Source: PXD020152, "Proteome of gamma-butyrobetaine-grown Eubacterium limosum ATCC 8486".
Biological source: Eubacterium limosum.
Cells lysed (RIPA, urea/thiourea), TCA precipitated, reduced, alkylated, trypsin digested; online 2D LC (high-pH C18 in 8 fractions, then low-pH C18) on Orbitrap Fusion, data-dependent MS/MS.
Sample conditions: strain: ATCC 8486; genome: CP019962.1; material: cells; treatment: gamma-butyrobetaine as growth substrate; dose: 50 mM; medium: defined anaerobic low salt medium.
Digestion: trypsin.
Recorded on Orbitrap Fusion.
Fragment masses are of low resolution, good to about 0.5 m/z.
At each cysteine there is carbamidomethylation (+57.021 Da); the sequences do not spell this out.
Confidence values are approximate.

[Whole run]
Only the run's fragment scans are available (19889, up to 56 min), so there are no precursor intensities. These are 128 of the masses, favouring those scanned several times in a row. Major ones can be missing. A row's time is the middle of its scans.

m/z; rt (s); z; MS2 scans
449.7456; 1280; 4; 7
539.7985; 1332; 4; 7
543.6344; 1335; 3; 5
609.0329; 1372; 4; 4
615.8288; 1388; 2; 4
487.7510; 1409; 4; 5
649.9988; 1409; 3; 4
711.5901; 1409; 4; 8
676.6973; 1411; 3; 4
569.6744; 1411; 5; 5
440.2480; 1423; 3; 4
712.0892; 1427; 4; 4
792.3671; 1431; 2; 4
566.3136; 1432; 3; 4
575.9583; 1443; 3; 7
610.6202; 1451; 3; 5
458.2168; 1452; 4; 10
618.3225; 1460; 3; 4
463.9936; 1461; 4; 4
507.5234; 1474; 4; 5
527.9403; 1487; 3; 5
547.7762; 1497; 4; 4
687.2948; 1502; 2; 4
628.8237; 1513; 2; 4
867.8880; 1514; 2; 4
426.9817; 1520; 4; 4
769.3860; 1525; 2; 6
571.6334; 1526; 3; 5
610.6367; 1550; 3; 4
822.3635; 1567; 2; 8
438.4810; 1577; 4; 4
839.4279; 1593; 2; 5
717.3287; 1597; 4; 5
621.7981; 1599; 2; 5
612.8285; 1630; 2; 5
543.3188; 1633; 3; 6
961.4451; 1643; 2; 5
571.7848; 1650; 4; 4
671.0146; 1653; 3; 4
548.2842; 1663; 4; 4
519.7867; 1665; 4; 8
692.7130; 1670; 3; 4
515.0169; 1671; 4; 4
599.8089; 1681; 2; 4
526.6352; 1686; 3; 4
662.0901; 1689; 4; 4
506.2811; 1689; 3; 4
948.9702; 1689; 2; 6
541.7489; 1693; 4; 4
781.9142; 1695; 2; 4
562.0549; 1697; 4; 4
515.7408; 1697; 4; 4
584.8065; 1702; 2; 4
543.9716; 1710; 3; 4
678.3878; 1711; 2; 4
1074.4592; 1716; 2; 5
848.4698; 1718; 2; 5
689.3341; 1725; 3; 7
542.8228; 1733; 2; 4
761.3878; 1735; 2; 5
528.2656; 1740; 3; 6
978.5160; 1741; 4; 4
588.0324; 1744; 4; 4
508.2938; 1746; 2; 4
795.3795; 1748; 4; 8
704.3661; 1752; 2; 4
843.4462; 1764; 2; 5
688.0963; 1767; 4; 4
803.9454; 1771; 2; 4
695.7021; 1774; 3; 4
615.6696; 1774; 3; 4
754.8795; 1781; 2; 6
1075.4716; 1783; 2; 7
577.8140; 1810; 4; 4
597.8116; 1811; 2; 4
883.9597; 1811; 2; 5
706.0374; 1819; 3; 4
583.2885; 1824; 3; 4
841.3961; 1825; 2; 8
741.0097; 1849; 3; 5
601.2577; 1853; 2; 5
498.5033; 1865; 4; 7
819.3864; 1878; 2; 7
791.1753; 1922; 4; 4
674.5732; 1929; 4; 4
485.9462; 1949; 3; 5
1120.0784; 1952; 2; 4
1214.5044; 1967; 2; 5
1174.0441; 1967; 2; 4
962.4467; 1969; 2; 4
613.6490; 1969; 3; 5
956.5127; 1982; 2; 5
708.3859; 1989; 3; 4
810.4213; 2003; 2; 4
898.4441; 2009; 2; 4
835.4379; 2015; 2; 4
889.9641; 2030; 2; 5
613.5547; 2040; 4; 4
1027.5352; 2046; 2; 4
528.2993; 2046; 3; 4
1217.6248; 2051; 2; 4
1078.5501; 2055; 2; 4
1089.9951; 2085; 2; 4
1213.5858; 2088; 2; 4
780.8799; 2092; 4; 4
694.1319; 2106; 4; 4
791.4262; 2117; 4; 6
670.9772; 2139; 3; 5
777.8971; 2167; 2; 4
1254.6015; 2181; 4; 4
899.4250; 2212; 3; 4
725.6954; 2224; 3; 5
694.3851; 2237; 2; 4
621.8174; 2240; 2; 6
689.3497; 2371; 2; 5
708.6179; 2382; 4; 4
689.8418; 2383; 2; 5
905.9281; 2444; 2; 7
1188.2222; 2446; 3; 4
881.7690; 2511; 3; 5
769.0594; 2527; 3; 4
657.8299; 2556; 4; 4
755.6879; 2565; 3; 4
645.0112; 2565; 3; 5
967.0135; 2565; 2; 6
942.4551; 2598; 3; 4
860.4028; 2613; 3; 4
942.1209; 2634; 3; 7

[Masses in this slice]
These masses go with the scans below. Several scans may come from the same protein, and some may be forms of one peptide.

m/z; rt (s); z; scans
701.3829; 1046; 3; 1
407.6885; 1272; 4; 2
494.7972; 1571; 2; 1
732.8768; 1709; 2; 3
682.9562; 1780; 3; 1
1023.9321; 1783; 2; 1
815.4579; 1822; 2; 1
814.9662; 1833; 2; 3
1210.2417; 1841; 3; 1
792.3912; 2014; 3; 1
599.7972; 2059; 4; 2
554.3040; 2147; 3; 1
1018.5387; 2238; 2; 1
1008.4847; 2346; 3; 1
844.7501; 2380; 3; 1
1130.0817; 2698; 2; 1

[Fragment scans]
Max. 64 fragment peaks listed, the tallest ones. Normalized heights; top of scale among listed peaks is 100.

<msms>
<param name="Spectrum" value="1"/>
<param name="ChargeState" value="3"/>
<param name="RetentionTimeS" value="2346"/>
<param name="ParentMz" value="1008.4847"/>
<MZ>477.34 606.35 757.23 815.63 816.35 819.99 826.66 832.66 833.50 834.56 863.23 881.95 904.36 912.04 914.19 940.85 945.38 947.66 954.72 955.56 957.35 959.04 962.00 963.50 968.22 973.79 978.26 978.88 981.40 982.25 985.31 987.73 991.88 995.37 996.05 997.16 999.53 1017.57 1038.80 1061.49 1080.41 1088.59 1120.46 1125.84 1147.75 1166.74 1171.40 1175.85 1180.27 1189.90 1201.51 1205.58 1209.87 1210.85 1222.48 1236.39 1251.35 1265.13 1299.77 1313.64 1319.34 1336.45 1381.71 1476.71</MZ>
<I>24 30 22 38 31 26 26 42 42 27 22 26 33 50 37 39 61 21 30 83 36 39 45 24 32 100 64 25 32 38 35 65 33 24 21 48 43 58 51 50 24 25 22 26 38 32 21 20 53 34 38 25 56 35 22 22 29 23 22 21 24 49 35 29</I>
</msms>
Candidate peptides:
- FVLM(ox)NLDENIMDQQDIALANLENTDK [0.70]
- FVLMNLDENIM(ox)DQQDIALANLENTDK [0.15]
Source protein: Valine--tRNA ligase (valS, A0ABT5UJI0)
Identified fragments (best match):
y(4)	477.34
y(5)	606.35
y(8)	904.36
b(15)^2	912.04
b(16)^2	968.22
b(8)	978.26
y(9)	1017.57
y(10)	1088.59
y(11)	1201.51
b(10)	1205.58
b(21)^2	1209.87
b(22)-18^2	1265.13
b(11)-17	1319.34
b(11)	1336.45
b(24)^2	1381.71

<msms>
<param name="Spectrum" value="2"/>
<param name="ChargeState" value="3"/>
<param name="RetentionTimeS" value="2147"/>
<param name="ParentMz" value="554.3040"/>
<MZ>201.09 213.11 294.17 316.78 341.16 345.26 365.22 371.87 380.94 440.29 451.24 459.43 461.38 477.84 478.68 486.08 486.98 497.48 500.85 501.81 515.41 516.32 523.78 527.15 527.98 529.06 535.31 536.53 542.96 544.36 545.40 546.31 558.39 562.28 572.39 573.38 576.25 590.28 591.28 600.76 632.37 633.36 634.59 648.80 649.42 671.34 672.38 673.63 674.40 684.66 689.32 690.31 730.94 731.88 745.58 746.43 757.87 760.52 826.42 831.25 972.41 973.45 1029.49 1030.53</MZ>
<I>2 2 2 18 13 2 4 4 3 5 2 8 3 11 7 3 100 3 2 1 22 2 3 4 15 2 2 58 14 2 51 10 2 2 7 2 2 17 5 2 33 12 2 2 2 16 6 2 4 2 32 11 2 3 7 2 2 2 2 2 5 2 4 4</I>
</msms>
Candidate peptides:
- ISIFEVPDQPGIAFK [0.99]
Source protein: Aspartokinase (PTZ04_20275, A0ABT5UUG3)
Identified fragments:
b(2)	201.09
y(2)	294.17
y(6)^2	316.78
y(3)	365.22
y(9)-18^2	477.84
y(9)^2	486.98
b(9)^2	515.41
y(10)-17^2	527.98
y(5)	535.31
y(10)^2	536.53
b(5)	590.28
b(5) M+1	591.28
y(11)^2	600.76
y(6)	632.37
y(6) M+1	633.36
b(12)^2	648.80
b(6)-18	671.34
b(6)-18 M+1	672.38
y(12)^2	674.40
b(6)	689.32
b(6) M+1	690.31
y(13)^2	730.94
b(14)^2	757.87
y(9)	972.41
y(9) M+1	973.45
b(9)	1029.49

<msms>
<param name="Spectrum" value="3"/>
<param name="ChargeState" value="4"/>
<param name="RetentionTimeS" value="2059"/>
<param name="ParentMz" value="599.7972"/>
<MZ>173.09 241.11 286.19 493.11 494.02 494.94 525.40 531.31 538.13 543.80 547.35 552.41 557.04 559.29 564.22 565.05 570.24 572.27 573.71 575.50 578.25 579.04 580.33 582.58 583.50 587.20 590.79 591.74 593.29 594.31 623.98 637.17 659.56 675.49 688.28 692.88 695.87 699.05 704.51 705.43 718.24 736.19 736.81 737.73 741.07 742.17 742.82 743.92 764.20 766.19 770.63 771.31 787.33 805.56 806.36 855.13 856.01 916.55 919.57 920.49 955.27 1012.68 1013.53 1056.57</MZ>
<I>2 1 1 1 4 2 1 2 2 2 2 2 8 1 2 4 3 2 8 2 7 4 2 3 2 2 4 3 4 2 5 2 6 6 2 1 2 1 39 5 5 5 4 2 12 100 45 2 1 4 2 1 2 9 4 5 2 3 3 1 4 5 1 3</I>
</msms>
Candidate peptides:
- TALSDAEVEYAEQAGHLWHIR [0.99]
Source protein: Valine--tRNA ligase (valS, A0ABT5UJI0)
Identified fragments:
y(4)-18	593.29
y(4)-18 M+1	594.31
y(10)^2	623.98
y(11)^2	659.56
b(7)	688.28
b(13)^2 or y(18)^3	704.51
y(12)^2	741.07
y(19)^3	742.17
b(8)	787.33
y(13)^2	805.56
y(14)^2	855.13
b(9)	916.55
y(15)^2	919.57
y(16)^2	955.27
y(17)^2	1012.68

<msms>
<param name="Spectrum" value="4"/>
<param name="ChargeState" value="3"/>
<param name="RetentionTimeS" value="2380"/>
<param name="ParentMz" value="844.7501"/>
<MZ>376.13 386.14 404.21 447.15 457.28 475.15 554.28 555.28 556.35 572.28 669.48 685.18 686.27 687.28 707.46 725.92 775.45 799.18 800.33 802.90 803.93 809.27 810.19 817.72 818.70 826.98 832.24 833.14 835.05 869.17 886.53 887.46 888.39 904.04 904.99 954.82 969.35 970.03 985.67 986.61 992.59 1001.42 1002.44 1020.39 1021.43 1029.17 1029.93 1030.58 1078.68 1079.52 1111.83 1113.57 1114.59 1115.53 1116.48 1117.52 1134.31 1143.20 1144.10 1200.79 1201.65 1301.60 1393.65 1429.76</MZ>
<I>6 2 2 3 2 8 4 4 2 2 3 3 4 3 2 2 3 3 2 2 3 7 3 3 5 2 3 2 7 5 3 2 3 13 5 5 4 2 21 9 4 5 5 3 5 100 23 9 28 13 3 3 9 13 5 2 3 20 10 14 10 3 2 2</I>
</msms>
Candidate peptides:
- MDEVSYQEVLEMASLGAGVLHPR with an M+1 precursor [0.90]
Source protein: Aspartokinase (PTZ04_20275, A0ABT5UUG3)
Identified fragments:
b(3)	376.13
b(4)	475.15
y(13)^2	669.48
y(14)^2	725.92
y(15)^2	775.45
y(17)^2	904.04
y(18)^2	985.67
y(19)^2	1029.17
y(20)^2	1078.68
y(21)^2	1143.20
y(22)^2	1200.79

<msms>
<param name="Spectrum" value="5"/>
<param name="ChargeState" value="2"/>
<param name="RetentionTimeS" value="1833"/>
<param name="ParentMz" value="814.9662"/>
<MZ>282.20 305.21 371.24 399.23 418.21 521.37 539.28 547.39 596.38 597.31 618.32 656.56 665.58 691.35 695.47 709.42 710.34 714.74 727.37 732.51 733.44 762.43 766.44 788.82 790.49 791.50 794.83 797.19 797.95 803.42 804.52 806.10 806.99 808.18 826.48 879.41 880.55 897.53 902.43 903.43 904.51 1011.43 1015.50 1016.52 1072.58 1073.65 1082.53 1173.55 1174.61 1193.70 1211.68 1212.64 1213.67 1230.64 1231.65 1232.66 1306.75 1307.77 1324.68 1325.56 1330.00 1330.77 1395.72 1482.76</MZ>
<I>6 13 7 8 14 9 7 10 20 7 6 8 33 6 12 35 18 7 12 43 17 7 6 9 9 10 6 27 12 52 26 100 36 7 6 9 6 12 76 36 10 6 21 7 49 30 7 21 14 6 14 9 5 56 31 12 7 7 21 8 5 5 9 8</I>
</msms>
Candidate peptides:
- LSVVGTGIVANAEIASK [0.99]
Source protein: Aspartokinase (PTZ04_20275, A0ABT5UUG3)
Identified fragments:
b(3)-18	282.20
y(3)	305.21
a(4)	371.24
b(4)	399.23
y(4)	418.21
b(6)-18	539.28
y(5)	547.39
b(7)-18	596.38
y(6)	618.32
y(14)-18^2	656.56
y(14)^2	665.58
b(8)-18	709.42
b(8)-18 M+1	710.34
y(15)^2	714.74
b(8)	727.37
y(7)	732.51
y(7) M+1	733.44
y(8)	803.42
y(8) M+1	804.52
parent-18^2	806.10
b(9)	826.48
b(10)-18	879.41
b(10)-18 M+1	880.55
b(10)	897.53
y(9)	902.43
y(9) M+1	903.43
b(11)	1011.43
y(10)	1015.50
y(10) M+1	1016.52
y(11)	1072.58
y(11) M+1	1073.65
b(12)	1082.53
y(12)	1173.55
y(12) M+1	1174.61
b(13)-18	1193.70
b(13)	1211.68
y(13)	1230.64
y(13) M+1	1231.65
b(14)-18	1306.75
b(14)-17	1307.77
b(14)	1324.68
b(14) M+1	1325.56
b(15)	1395.72
b(16)	1482.76

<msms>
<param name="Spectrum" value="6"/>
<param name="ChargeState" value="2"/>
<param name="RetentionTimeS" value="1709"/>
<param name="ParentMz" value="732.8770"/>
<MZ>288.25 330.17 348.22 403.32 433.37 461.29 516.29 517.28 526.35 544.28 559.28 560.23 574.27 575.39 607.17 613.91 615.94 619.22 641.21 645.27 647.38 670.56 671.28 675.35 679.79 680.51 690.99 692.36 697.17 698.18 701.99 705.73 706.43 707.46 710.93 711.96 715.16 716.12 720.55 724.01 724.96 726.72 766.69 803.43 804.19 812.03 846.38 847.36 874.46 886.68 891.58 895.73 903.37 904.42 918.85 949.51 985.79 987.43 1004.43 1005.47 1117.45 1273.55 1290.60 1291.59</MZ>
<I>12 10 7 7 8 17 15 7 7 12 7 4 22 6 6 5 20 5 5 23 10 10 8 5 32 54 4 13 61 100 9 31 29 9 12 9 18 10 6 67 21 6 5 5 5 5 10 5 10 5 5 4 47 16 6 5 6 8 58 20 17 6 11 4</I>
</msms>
Candidate peptides:
- FSIITGNSAGNDIR [0.99]
Source protein: Valine--tRNA ligase (valS, A0ABT5UJI0)
Identified fragments:
y(2)	288.25
b(3)-18	330.17
b(3)	348.22
y(3)	403.32
b(4)	461.29
y(4)	517.28
b(5)-18	544.28
y(11)^2	559.28
y(5)	574.27
y(5) M+1	575.39
y(12)^2	615.94
b(6)	619.22
y(6)	645.27
parent-18^2	724.01
b(8)-17	803.43
y(8)	846.38
y(8) M+1	847.36
b(9)-17	874.46
y(9)	903.37
y(9) M+1	904.42
y(10)-17	987.43
y(10)	1004.43
y(10) M+1	1005.47
y(11)	1117.45
b(13)-17	1273.55
b(13)	1290.60
b(13) M+1	1291.59

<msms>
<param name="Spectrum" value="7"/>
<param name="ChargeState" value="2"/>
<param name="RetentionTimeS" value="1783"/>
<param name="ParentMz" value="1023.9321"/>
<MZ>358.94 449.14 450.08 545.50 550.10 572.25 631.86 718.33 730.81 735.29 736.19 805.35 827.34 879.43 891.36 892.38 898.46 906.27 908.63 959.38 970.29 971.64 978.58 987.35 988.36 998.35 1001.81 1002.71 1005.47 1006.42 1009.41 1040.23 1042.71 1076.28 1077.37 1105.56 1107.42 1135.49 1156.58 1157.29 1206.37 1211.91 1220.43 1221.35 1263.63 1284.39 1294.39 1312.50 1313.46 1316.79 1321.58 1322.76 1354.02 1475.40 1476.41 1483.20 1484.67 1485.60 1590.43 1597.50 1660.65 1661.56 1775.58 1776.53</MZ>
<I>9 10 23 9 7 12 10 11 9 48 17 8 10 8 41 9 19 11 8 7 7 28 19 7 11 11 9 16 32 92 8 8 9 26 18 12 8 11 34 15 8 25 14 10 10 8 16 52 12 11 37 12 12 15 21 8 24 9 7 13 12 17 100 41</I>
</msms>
Candidate peptides:
- CCEIYTDVDGVYNADPR [0.99]
Source protein: Aspartokinase (PTZ04_20275, A0ABT5UUG3)
Identified fragments:
b(3)	450.08
y(5)	572.25
y(6)-17	718.33
y(6)	735.29
y(6) M+1	736.19
b(6)	827.34
y(8)	891.36
y(8) M+1	892.38
y(9)-18	988.36
y(9)	1006.42
y(10)	1105.56
b(9)	1156.58
y(11)	1220.43
y(11) M+1	1221.35
b(11)-18	1294.39
b(11)	1312.50
b(11) M+1	1313.46
y(12)	1321.58
y(12) M+1	1322.76
b(12)	1475.40
y(13)	1484.67
y(13) M+1	1485.60
b(14)	1660.65
b(15)	1775.58
b(15) M+1	1776.53

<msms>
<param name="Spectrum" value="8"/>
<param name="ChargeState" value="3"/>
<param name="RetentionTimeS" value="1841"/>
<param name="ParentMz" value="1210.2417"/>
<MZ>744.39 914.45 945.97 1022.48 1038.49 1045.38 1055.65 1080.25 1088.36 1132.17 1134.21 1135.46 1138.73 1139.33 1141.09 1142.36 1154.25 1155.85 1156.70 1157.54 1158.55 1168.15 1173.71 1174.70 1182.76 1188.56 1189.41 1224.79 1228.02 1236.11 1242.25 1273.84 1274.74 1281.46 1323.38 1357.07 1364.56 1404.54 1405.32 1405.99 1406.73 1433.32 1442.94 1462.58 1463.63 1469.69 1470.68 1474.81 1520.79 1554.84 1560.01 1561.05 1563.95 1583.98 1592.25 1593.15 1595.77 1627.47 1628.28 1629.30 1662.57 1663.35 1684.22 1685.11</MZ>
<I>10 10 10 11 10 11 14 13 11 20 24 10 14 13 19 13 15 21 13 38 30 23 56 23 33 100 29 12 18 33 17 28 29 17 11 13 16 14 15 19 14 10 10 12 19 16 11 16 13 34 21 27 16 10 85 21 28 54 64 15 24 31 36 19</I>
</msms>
Candidate peptides:
- YPIAGSDDYVTVATTRPETM(ox)LGDSGVAVNPNDER with an M+2 precursor [0.85]
Source protein: Valine--tRNA ligase (valS, A0ABT5UJI0)
Identified fragments:
y(6)	744.39
y(8)	914.45
y(11)	1157.54
y(11) M+1	1158.55
y(22)^2	1173.71
b(11)	1182.76
y(24)^2	1273.84
y(25)^2	1323.38
y(27)^2	1462.58
b(15)	1554.84
y(31)^2	1627.47
b(32)^2	1662.57
y(32)^2	1684.22

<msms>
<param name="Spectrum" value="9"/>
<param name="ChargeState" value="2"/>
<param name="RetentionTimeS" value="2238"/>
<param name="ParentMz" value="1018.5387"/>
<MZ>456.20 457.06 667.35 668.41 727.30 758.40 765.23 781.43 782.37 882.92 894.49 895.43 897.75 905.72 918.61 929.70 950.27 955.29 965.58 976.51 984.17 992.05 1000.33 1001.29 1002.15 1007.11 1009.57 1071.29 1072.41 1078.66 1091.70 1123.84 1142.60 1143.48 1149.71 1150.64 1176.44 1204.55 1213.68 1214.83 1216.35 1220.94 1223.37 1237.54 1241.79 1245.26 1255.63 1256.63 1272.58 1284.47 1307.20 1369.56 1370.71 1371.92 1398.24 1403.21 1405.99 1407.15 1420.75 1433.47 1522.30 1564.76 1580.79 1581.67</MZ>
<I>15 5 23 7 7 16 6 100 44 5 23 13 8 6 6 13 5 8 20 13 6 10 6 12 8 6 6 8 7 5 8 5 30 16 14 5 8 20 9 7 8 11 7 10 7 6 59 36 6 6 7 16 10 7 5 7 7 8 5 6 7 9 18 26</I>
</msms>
Candidate peptides:
- TTDELVDLALAINPNPPSR [0.90]
Source protein: Aspartokinase (PTZ04_20275, A0ABT5UUG3)
Identified fragments:
y(4)	456.20
y(4) M+1	457.06
y(6)	667.35
y(6) M+1	668.41
y(7)	781.43
y(7) M+1	782.37
y(8)	894.49
y(8) M+1	895.43
y(9)	965.58
parent-18^2	1009.57
y(10)	1078.66
b(11)	1142.60
b(11) M+1	1143.48
y(11)	1149.71
y(11) M+1	1150.64
b(12)	1255.63
b(12) M+1	1256.63
b(15)	1580.79

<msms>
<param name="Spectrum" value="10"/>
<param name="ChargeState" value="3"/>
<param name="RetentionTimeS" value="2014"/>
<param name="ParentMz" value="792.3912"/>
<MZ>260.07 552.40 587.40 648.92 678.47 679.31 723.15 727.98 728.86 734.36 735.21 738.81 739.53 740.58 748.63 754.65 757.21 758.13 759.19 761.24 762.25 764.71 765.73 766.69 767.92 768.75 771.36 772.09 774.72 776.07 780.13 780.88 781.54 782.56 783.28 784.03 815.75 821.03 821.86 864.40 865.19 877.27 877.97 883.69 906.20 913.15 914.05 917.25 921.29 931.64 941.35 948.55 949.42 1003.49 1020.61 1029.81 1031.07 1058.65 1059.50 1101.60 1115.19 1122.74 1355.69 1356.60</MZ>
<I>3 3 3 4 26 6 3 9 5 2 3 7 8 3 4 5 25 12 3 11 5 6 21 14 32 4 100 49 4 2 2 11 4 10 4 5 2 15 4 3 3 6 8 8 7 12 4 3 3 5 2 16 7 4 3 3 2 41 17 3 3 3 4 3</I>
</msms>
Candidate peptides:
- MQGYAALWVPGMDHASIATEVK [0.90]
Source protein: Valine--tRNA ligase (valS, A0ABT5UJI0)
Identified fragments:
b(2)	260.07
y(13)^2	678.47
y(14)^2	727.98
b(7)	735.21
y(15)^2	821.03
y(17)^2	913.15
b(8)	921.29
y(18)^2	948.55
b(9)-17	1003.49
b(9)	1020.61
y(20)^2	1058.65
b(21)^2	1115.19
y(21)^2	1122.74
y(13)	1355.69
y(13) M+1	1356.60

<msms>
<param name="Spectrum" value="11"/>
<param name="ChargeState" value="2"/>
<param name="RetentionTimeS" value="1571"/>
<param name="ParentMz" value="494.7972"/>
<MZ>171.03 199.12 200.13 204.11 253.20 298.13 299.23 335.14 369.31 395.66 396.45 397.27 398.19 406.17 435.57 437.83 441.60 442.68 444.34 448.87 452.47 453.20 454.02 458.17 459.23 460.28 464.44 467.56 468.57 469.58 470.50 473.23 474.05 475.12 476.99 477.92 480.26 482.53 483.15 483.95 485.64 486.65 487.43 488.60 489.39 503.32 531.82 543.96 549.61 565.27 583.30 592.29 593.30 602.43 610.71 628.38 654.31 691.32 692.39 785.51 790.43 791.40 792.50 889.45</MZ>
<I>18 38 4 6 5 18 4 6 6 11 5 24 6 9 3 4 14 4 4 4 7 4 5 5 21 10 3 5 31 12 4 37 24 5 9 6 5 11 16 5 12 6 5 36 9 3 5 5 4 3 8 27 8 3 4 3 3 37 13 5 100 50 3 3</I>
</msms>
Candidate peptides:
- VVVVVSAMGK [0.99]
Source protein: Aspartokinase (PTZ04_20275, A0ABT5UUG3)
Identified fragments:
a(2)	171.03
b(2)	199.12
y(2)	204.11
b(3)	298.13
y(3)	335.14
a(4)	369.31
y(8)^2	395.66
b(4)	397.27
b(4) M+1	398.19
y(4)	406.17
parent-18^2	485.64
b(6)-18	565.27
b(6)	583.30
y(6)	592.29
y(6) M+1	593.30
b(7)	654.31
y(7)	691.32
y(7) M+1	692.39
b(8)	785.51
y(8)	790.43
y(8) M+1	791.40
y(9)	889.45

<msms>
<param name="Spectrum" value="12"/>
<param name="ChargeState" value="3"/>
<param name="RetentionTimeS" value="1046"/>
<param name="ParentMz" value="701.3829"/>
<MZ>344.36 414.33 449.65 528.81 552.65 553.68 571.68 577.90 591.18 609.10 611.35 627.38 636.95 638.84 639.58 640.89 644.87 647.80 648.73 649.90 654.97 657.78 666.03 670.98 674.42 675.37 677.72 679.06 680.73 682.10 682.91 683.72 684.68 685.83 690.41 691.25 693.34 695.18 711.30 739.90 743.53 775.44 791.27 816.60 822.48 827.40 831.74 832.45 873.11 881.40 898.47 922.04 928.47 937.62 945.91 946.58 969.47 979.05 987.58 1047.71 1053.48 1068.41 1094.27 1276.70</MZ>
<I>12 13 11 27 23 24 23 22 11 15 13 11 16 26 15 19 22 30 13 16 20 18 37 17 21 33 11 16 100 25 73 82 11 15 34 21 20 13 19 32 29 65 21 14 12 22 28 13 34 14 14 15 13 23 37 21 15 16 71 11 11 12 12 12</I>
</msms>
Candidate peptides:
- KTQLFVITDSAAHGELMLK [0.99]
Source protein: Valine--tRNA ligase (valS, A0ABT5UJI0)
Identified fragments:
y(7)^2	414.33
y(10)^2	528.81
y(12)^2	636.95
b(12)^2	638.84
y(6)	690.41
y(13)^2	693.34
y(15)^2	816.60
y(7)	827.40
y(16)^2	873.11
y(8)	898.47
b(17)^2	922.04
y(9)	969.47
y(18)^2	987.58

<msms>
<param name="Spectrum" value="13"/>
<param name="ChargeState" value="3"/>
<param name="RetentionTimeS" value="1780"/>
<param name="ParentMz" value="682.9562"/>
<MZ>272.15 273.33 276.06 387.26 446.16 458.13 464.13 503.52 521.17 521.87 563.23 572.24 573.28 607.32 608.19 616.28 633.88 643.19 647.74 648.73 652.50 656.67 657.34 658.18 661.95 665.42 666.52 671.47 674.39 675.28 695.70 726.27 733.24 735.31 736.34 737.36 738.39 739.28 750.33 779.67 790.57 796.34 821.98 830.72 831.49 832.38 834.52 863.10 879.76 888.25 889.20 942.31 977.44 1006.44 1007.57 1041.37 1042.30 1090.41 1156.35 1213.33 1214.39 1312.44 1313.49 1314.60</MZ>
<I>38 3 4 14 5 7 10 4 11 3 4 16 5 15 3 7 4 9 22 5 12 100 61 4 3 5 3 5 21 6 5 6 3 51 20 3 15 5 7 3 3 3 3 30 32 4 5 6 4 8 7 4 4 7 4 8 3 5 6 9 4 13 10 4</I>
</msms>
Same neutral mass as scan 7, at another charge and at about the same time. Shared peaks include that scan's b(9), b(11), y(5), y(6) and y(9).
Candidate peptides:
- CCEIYTDVDGVYNADPR [0.99]
Source protein: Aspartokinase (PTZ04_20275, A0ABT5UUG3)
Identified fragments:
y(2)	272.15
y(3)	387.26
y(8)^2	446.16
y(4)	458.13
b(8)^2	521.17
b(4)	563.23
y(5)	572.24
y(5) M+1	573.28
b(10)^2	607.32
b(11)-18^2	647.74
y(12)-18^2	652.50
b(11)^2	656.67
b(5)	726.27
y(6)	735.31
y(6) M+1	736.34
b(12)^2	738.39
b(14)^2	830.72
y(7)	834.52
b(15)^2	888.25
b(7)	942.31
y(9)	1006.44
y(9) M+1	1007.57
b(8)	1041.37
b(8) M+1	1042.30
b(9)	1156.35
b(10)	1213.33
b(10) M+1	1214.39
b(11)	1312.44
b(11) M+1	1313.49

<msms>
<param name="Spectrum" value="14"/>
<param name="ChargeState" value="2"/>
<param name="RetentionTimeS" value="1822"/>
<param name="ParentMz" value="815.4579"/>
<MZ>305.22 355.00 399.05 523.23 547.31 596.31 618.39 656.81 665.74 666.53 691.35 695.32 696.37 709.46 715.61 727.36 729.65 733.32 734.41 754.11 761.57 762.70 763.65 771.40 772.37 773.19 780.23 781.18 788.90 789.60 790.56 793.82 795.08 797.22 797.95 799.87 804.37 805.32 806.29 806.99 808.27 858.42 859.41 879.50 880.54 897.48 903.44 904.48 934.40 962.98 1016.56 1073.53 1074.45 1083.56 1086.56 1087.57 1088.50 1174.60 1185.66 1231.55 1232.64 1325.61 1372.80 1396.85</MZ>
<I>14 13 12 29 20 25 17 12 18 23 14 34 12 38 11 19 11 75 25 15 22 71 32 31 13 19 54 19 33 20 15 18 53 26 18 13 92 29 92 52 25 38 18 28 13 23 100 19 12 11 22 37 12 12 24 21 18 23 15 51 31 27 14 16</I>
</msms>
Compared with scan 5, this peptide measures about 0.98 Da heavier. Recurring here: that scan's b(8), b(10), y(3), y(5), y(6) and y(14)^2.
Candidate peptides:
- LSVVGTGIVAN(deam)AEIASK [0.99]
Source protein: Aspartokinase (PTZ04_20275, A0ABT5UUG3)
Identified fragments:
y(3)	305.22
y(5)	547.31
b(7)-18	596.31
y(6)	618.39
y(14)^2	665.74
b(8)-18	709.46
y(15)^2	715.61
b(8)	727.36
y(7)	733.32
y(7) M+1	734.41
y(8)	804.37
y(8) M+1	805.32
parent-18^2	806.29
b(10)-18	879.50
b(10)-18 M+1	880.54
b(10)	897.48
y(9)	903.44
y(9) M+1	904.48
y(10)	1016.56
y(11)	1073.53
y(11) M+1	1074.45
b(12)	1083.56
y(12)	1174.60
y(13)	1231.55
y(13) M+1	1232.64
b(14)	1325.61
b(15)	1396.85

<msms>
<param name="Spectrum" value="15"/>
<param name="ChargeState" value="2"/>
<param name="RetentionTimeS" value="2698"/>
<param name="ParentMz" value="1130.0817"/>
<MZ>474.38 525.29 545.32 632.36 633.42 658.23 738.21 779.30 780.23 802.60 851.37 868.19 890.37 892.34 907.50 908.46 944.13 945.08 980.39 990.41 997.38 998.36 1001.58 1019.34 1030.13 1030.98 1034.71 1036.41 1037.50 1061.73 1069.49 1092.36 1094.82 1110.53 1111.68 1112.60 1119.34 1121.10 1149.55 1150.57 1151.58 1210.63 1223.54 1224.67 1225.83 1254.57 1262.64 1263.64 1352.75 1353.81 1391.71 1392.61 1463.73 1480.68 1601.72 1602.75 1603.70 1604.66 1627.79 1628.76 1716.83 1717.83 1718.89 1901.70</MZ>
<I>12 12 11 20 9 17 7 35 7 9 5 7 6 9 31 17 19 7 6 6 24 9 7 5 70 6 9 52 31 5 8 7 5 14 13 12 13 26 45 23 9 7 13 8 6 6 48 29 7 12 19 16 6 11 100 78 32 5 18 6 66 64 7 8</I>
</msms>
Candidate peptides:
- SLGN(deam)GIDPLEIIEQFSADALR [0.95]
Source protein: Valine--tRNA ligase (valS, A0ABT5UJI0)
Identified fragments:
y(4)	474.38
b(6)-18	525.29
y(5)	545.32
y(6)	632.36
y(6) M+1	633.42
b(7)	658.23
b(8)-17	738.21
y(7)	779.30
y(7) M+1	780.23
b(9)-17	851.37
y(8)-17	890.37
y(8)	907.50
y(8) M+1	908.46
y(17)^2	944.13
b(10)-17	980.39
b(10)	997.38
b(10) M+1	998.36
y(18)^2	1001.58
y(9)-17	1019.34
y(19)^2	1030.13
y(9)	1036.41
y(9) M+1	1037.50
b(11)	1110.53
parent-18^2	1121.10
y(10)	1149.55
y(10) M+1	1150.57
b(12)	1223.54
b(12) M+1	1224.67
y(11)	1262.64
y(11) M+1	1263.64
b(13)	1352.75
y(12)	1391.71
y(12) M+1	1392.61
b(14)-17	1463.73
b(14)	1480.68
y(14)	1601.72
y(14) M+1	1602.75
b(15)	1627.79
b(15) M+1	1628.76
y(15)	1716.83
y(15) M+1	1717.83

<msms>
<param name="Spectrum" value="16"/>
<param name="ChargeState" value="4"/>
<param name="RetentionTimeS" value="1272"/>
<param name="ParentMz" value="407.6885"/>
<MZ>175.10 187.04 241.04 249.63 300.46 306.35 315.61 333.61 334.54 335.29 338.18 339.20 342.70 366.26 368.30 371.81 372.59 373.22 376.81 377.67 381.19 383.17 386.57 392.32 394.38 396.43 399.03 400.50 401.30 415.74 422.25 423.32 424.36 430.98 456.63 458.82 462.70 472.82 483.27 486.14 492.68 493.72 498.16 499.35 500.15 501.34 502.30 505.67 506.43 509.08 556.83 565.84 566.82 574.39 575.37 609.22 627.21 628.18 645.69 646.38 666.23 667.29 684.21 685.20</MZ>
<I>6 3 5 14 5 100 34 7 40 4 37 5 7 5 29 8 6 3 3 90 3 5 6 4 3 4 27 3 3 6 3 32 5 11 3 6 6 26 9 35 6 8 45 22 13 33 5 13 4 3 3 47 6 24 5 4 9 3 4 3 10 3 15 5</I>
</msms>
Candidate peptides:
- IEDHVHNVGECYR [0.99]
Source protein: Valine--tRNA ligase (valS, A0ABT5UJI0)
Identified fragments:
y(1)	175.10
y(3)^2	249.63
b(8)^3	315.61
b(9)^3	334.54
y(2)	338.18
b(10)^3	377.67
b(7)^2	423.32
b(11)^3	430.98
b(8)^2	472.82
y(3)	498.16
b(9)^2	501.34
y(12)^3	505.67
b(10)^2	565.84
y(4)	627.21
y(4) M+1	628.18
y(5)-18	666.23
y(5)	684.21
y(5) M+1	685.20

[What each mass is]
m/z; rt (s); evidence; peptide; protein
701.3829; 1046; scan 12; KTQLFVITDSAAHGELMLK; valS
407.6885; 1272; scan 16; IEDHVHNVGECYR; valS
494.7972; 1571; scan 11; VVVVVSAMGK; Aspartokinase (A0ABT5UUG3)
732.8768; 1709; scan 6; FSIITGNSAGNDIR; valS
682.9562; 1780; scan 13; CCEIYTDVDGVYNADPR; Aspartokinase (A0ABT5UUG3)
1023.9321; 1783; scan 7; CCEIYTDVDGVYNADPR; Aspartokinase (A0ABT5UUG3)
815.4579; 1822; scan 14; LSVVGTGIVAN(deam)AEIASK; Aspartokinase (A0ABT5UUG3)
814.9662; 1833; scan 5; LSVVGTGIVANAEIASK; Aspartokinase (A0ABT5UUG3)
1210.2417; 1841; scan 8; YPIAGSDDYVTVATTRPETM(ox)LGDSGVAVNPNDER with an M+2 precursor; valS
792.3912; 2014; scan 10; MQGYAALWVPGMDHASIATEVK; valS
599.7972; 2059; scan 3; TALSDAEVEYAEQAGHLWHIR; valS
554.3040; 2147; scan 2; ISIFEVPDQPGIAFK; Aspartokinase (A0ABT5UUG3)
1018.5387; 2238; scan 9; TTDELVDLALAINPNPPSR; Aspartokinase (A0ABT5UUG3)
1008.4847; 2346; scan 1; FVLM(ox)NLDENIMDQQDIALANLENTDK (site uncertain); valS
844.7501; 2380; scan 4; MDEVSYQEVLEMASLGAGVLHPR with an M+1 precursor; Aspartokinase (A0ABT5UUG3)
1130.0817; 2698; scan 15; SLGN(deam)GIDPLEIIEQFSADALR; valS

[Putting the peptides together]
- Scans 1, 3, 6, 8, 10, 12, 15 and 16: 8 peptides of Valine--tRNA ligase (valS, A0ABT5UJI0). These scans cover residues 68-89, 181-235, 333-345, 526-560, 582-607 and 749-767 of its 878 residues.
- Scans 2, 4, 5, 7, 9, 11, 13 and 14: 6 peptides of Aspartokinase (PTZ04_20275, A0ABT5UUG3). These scans cover residues 37-65, 169-185, 193-215, 264-278 and 342-358 of its 402 residues.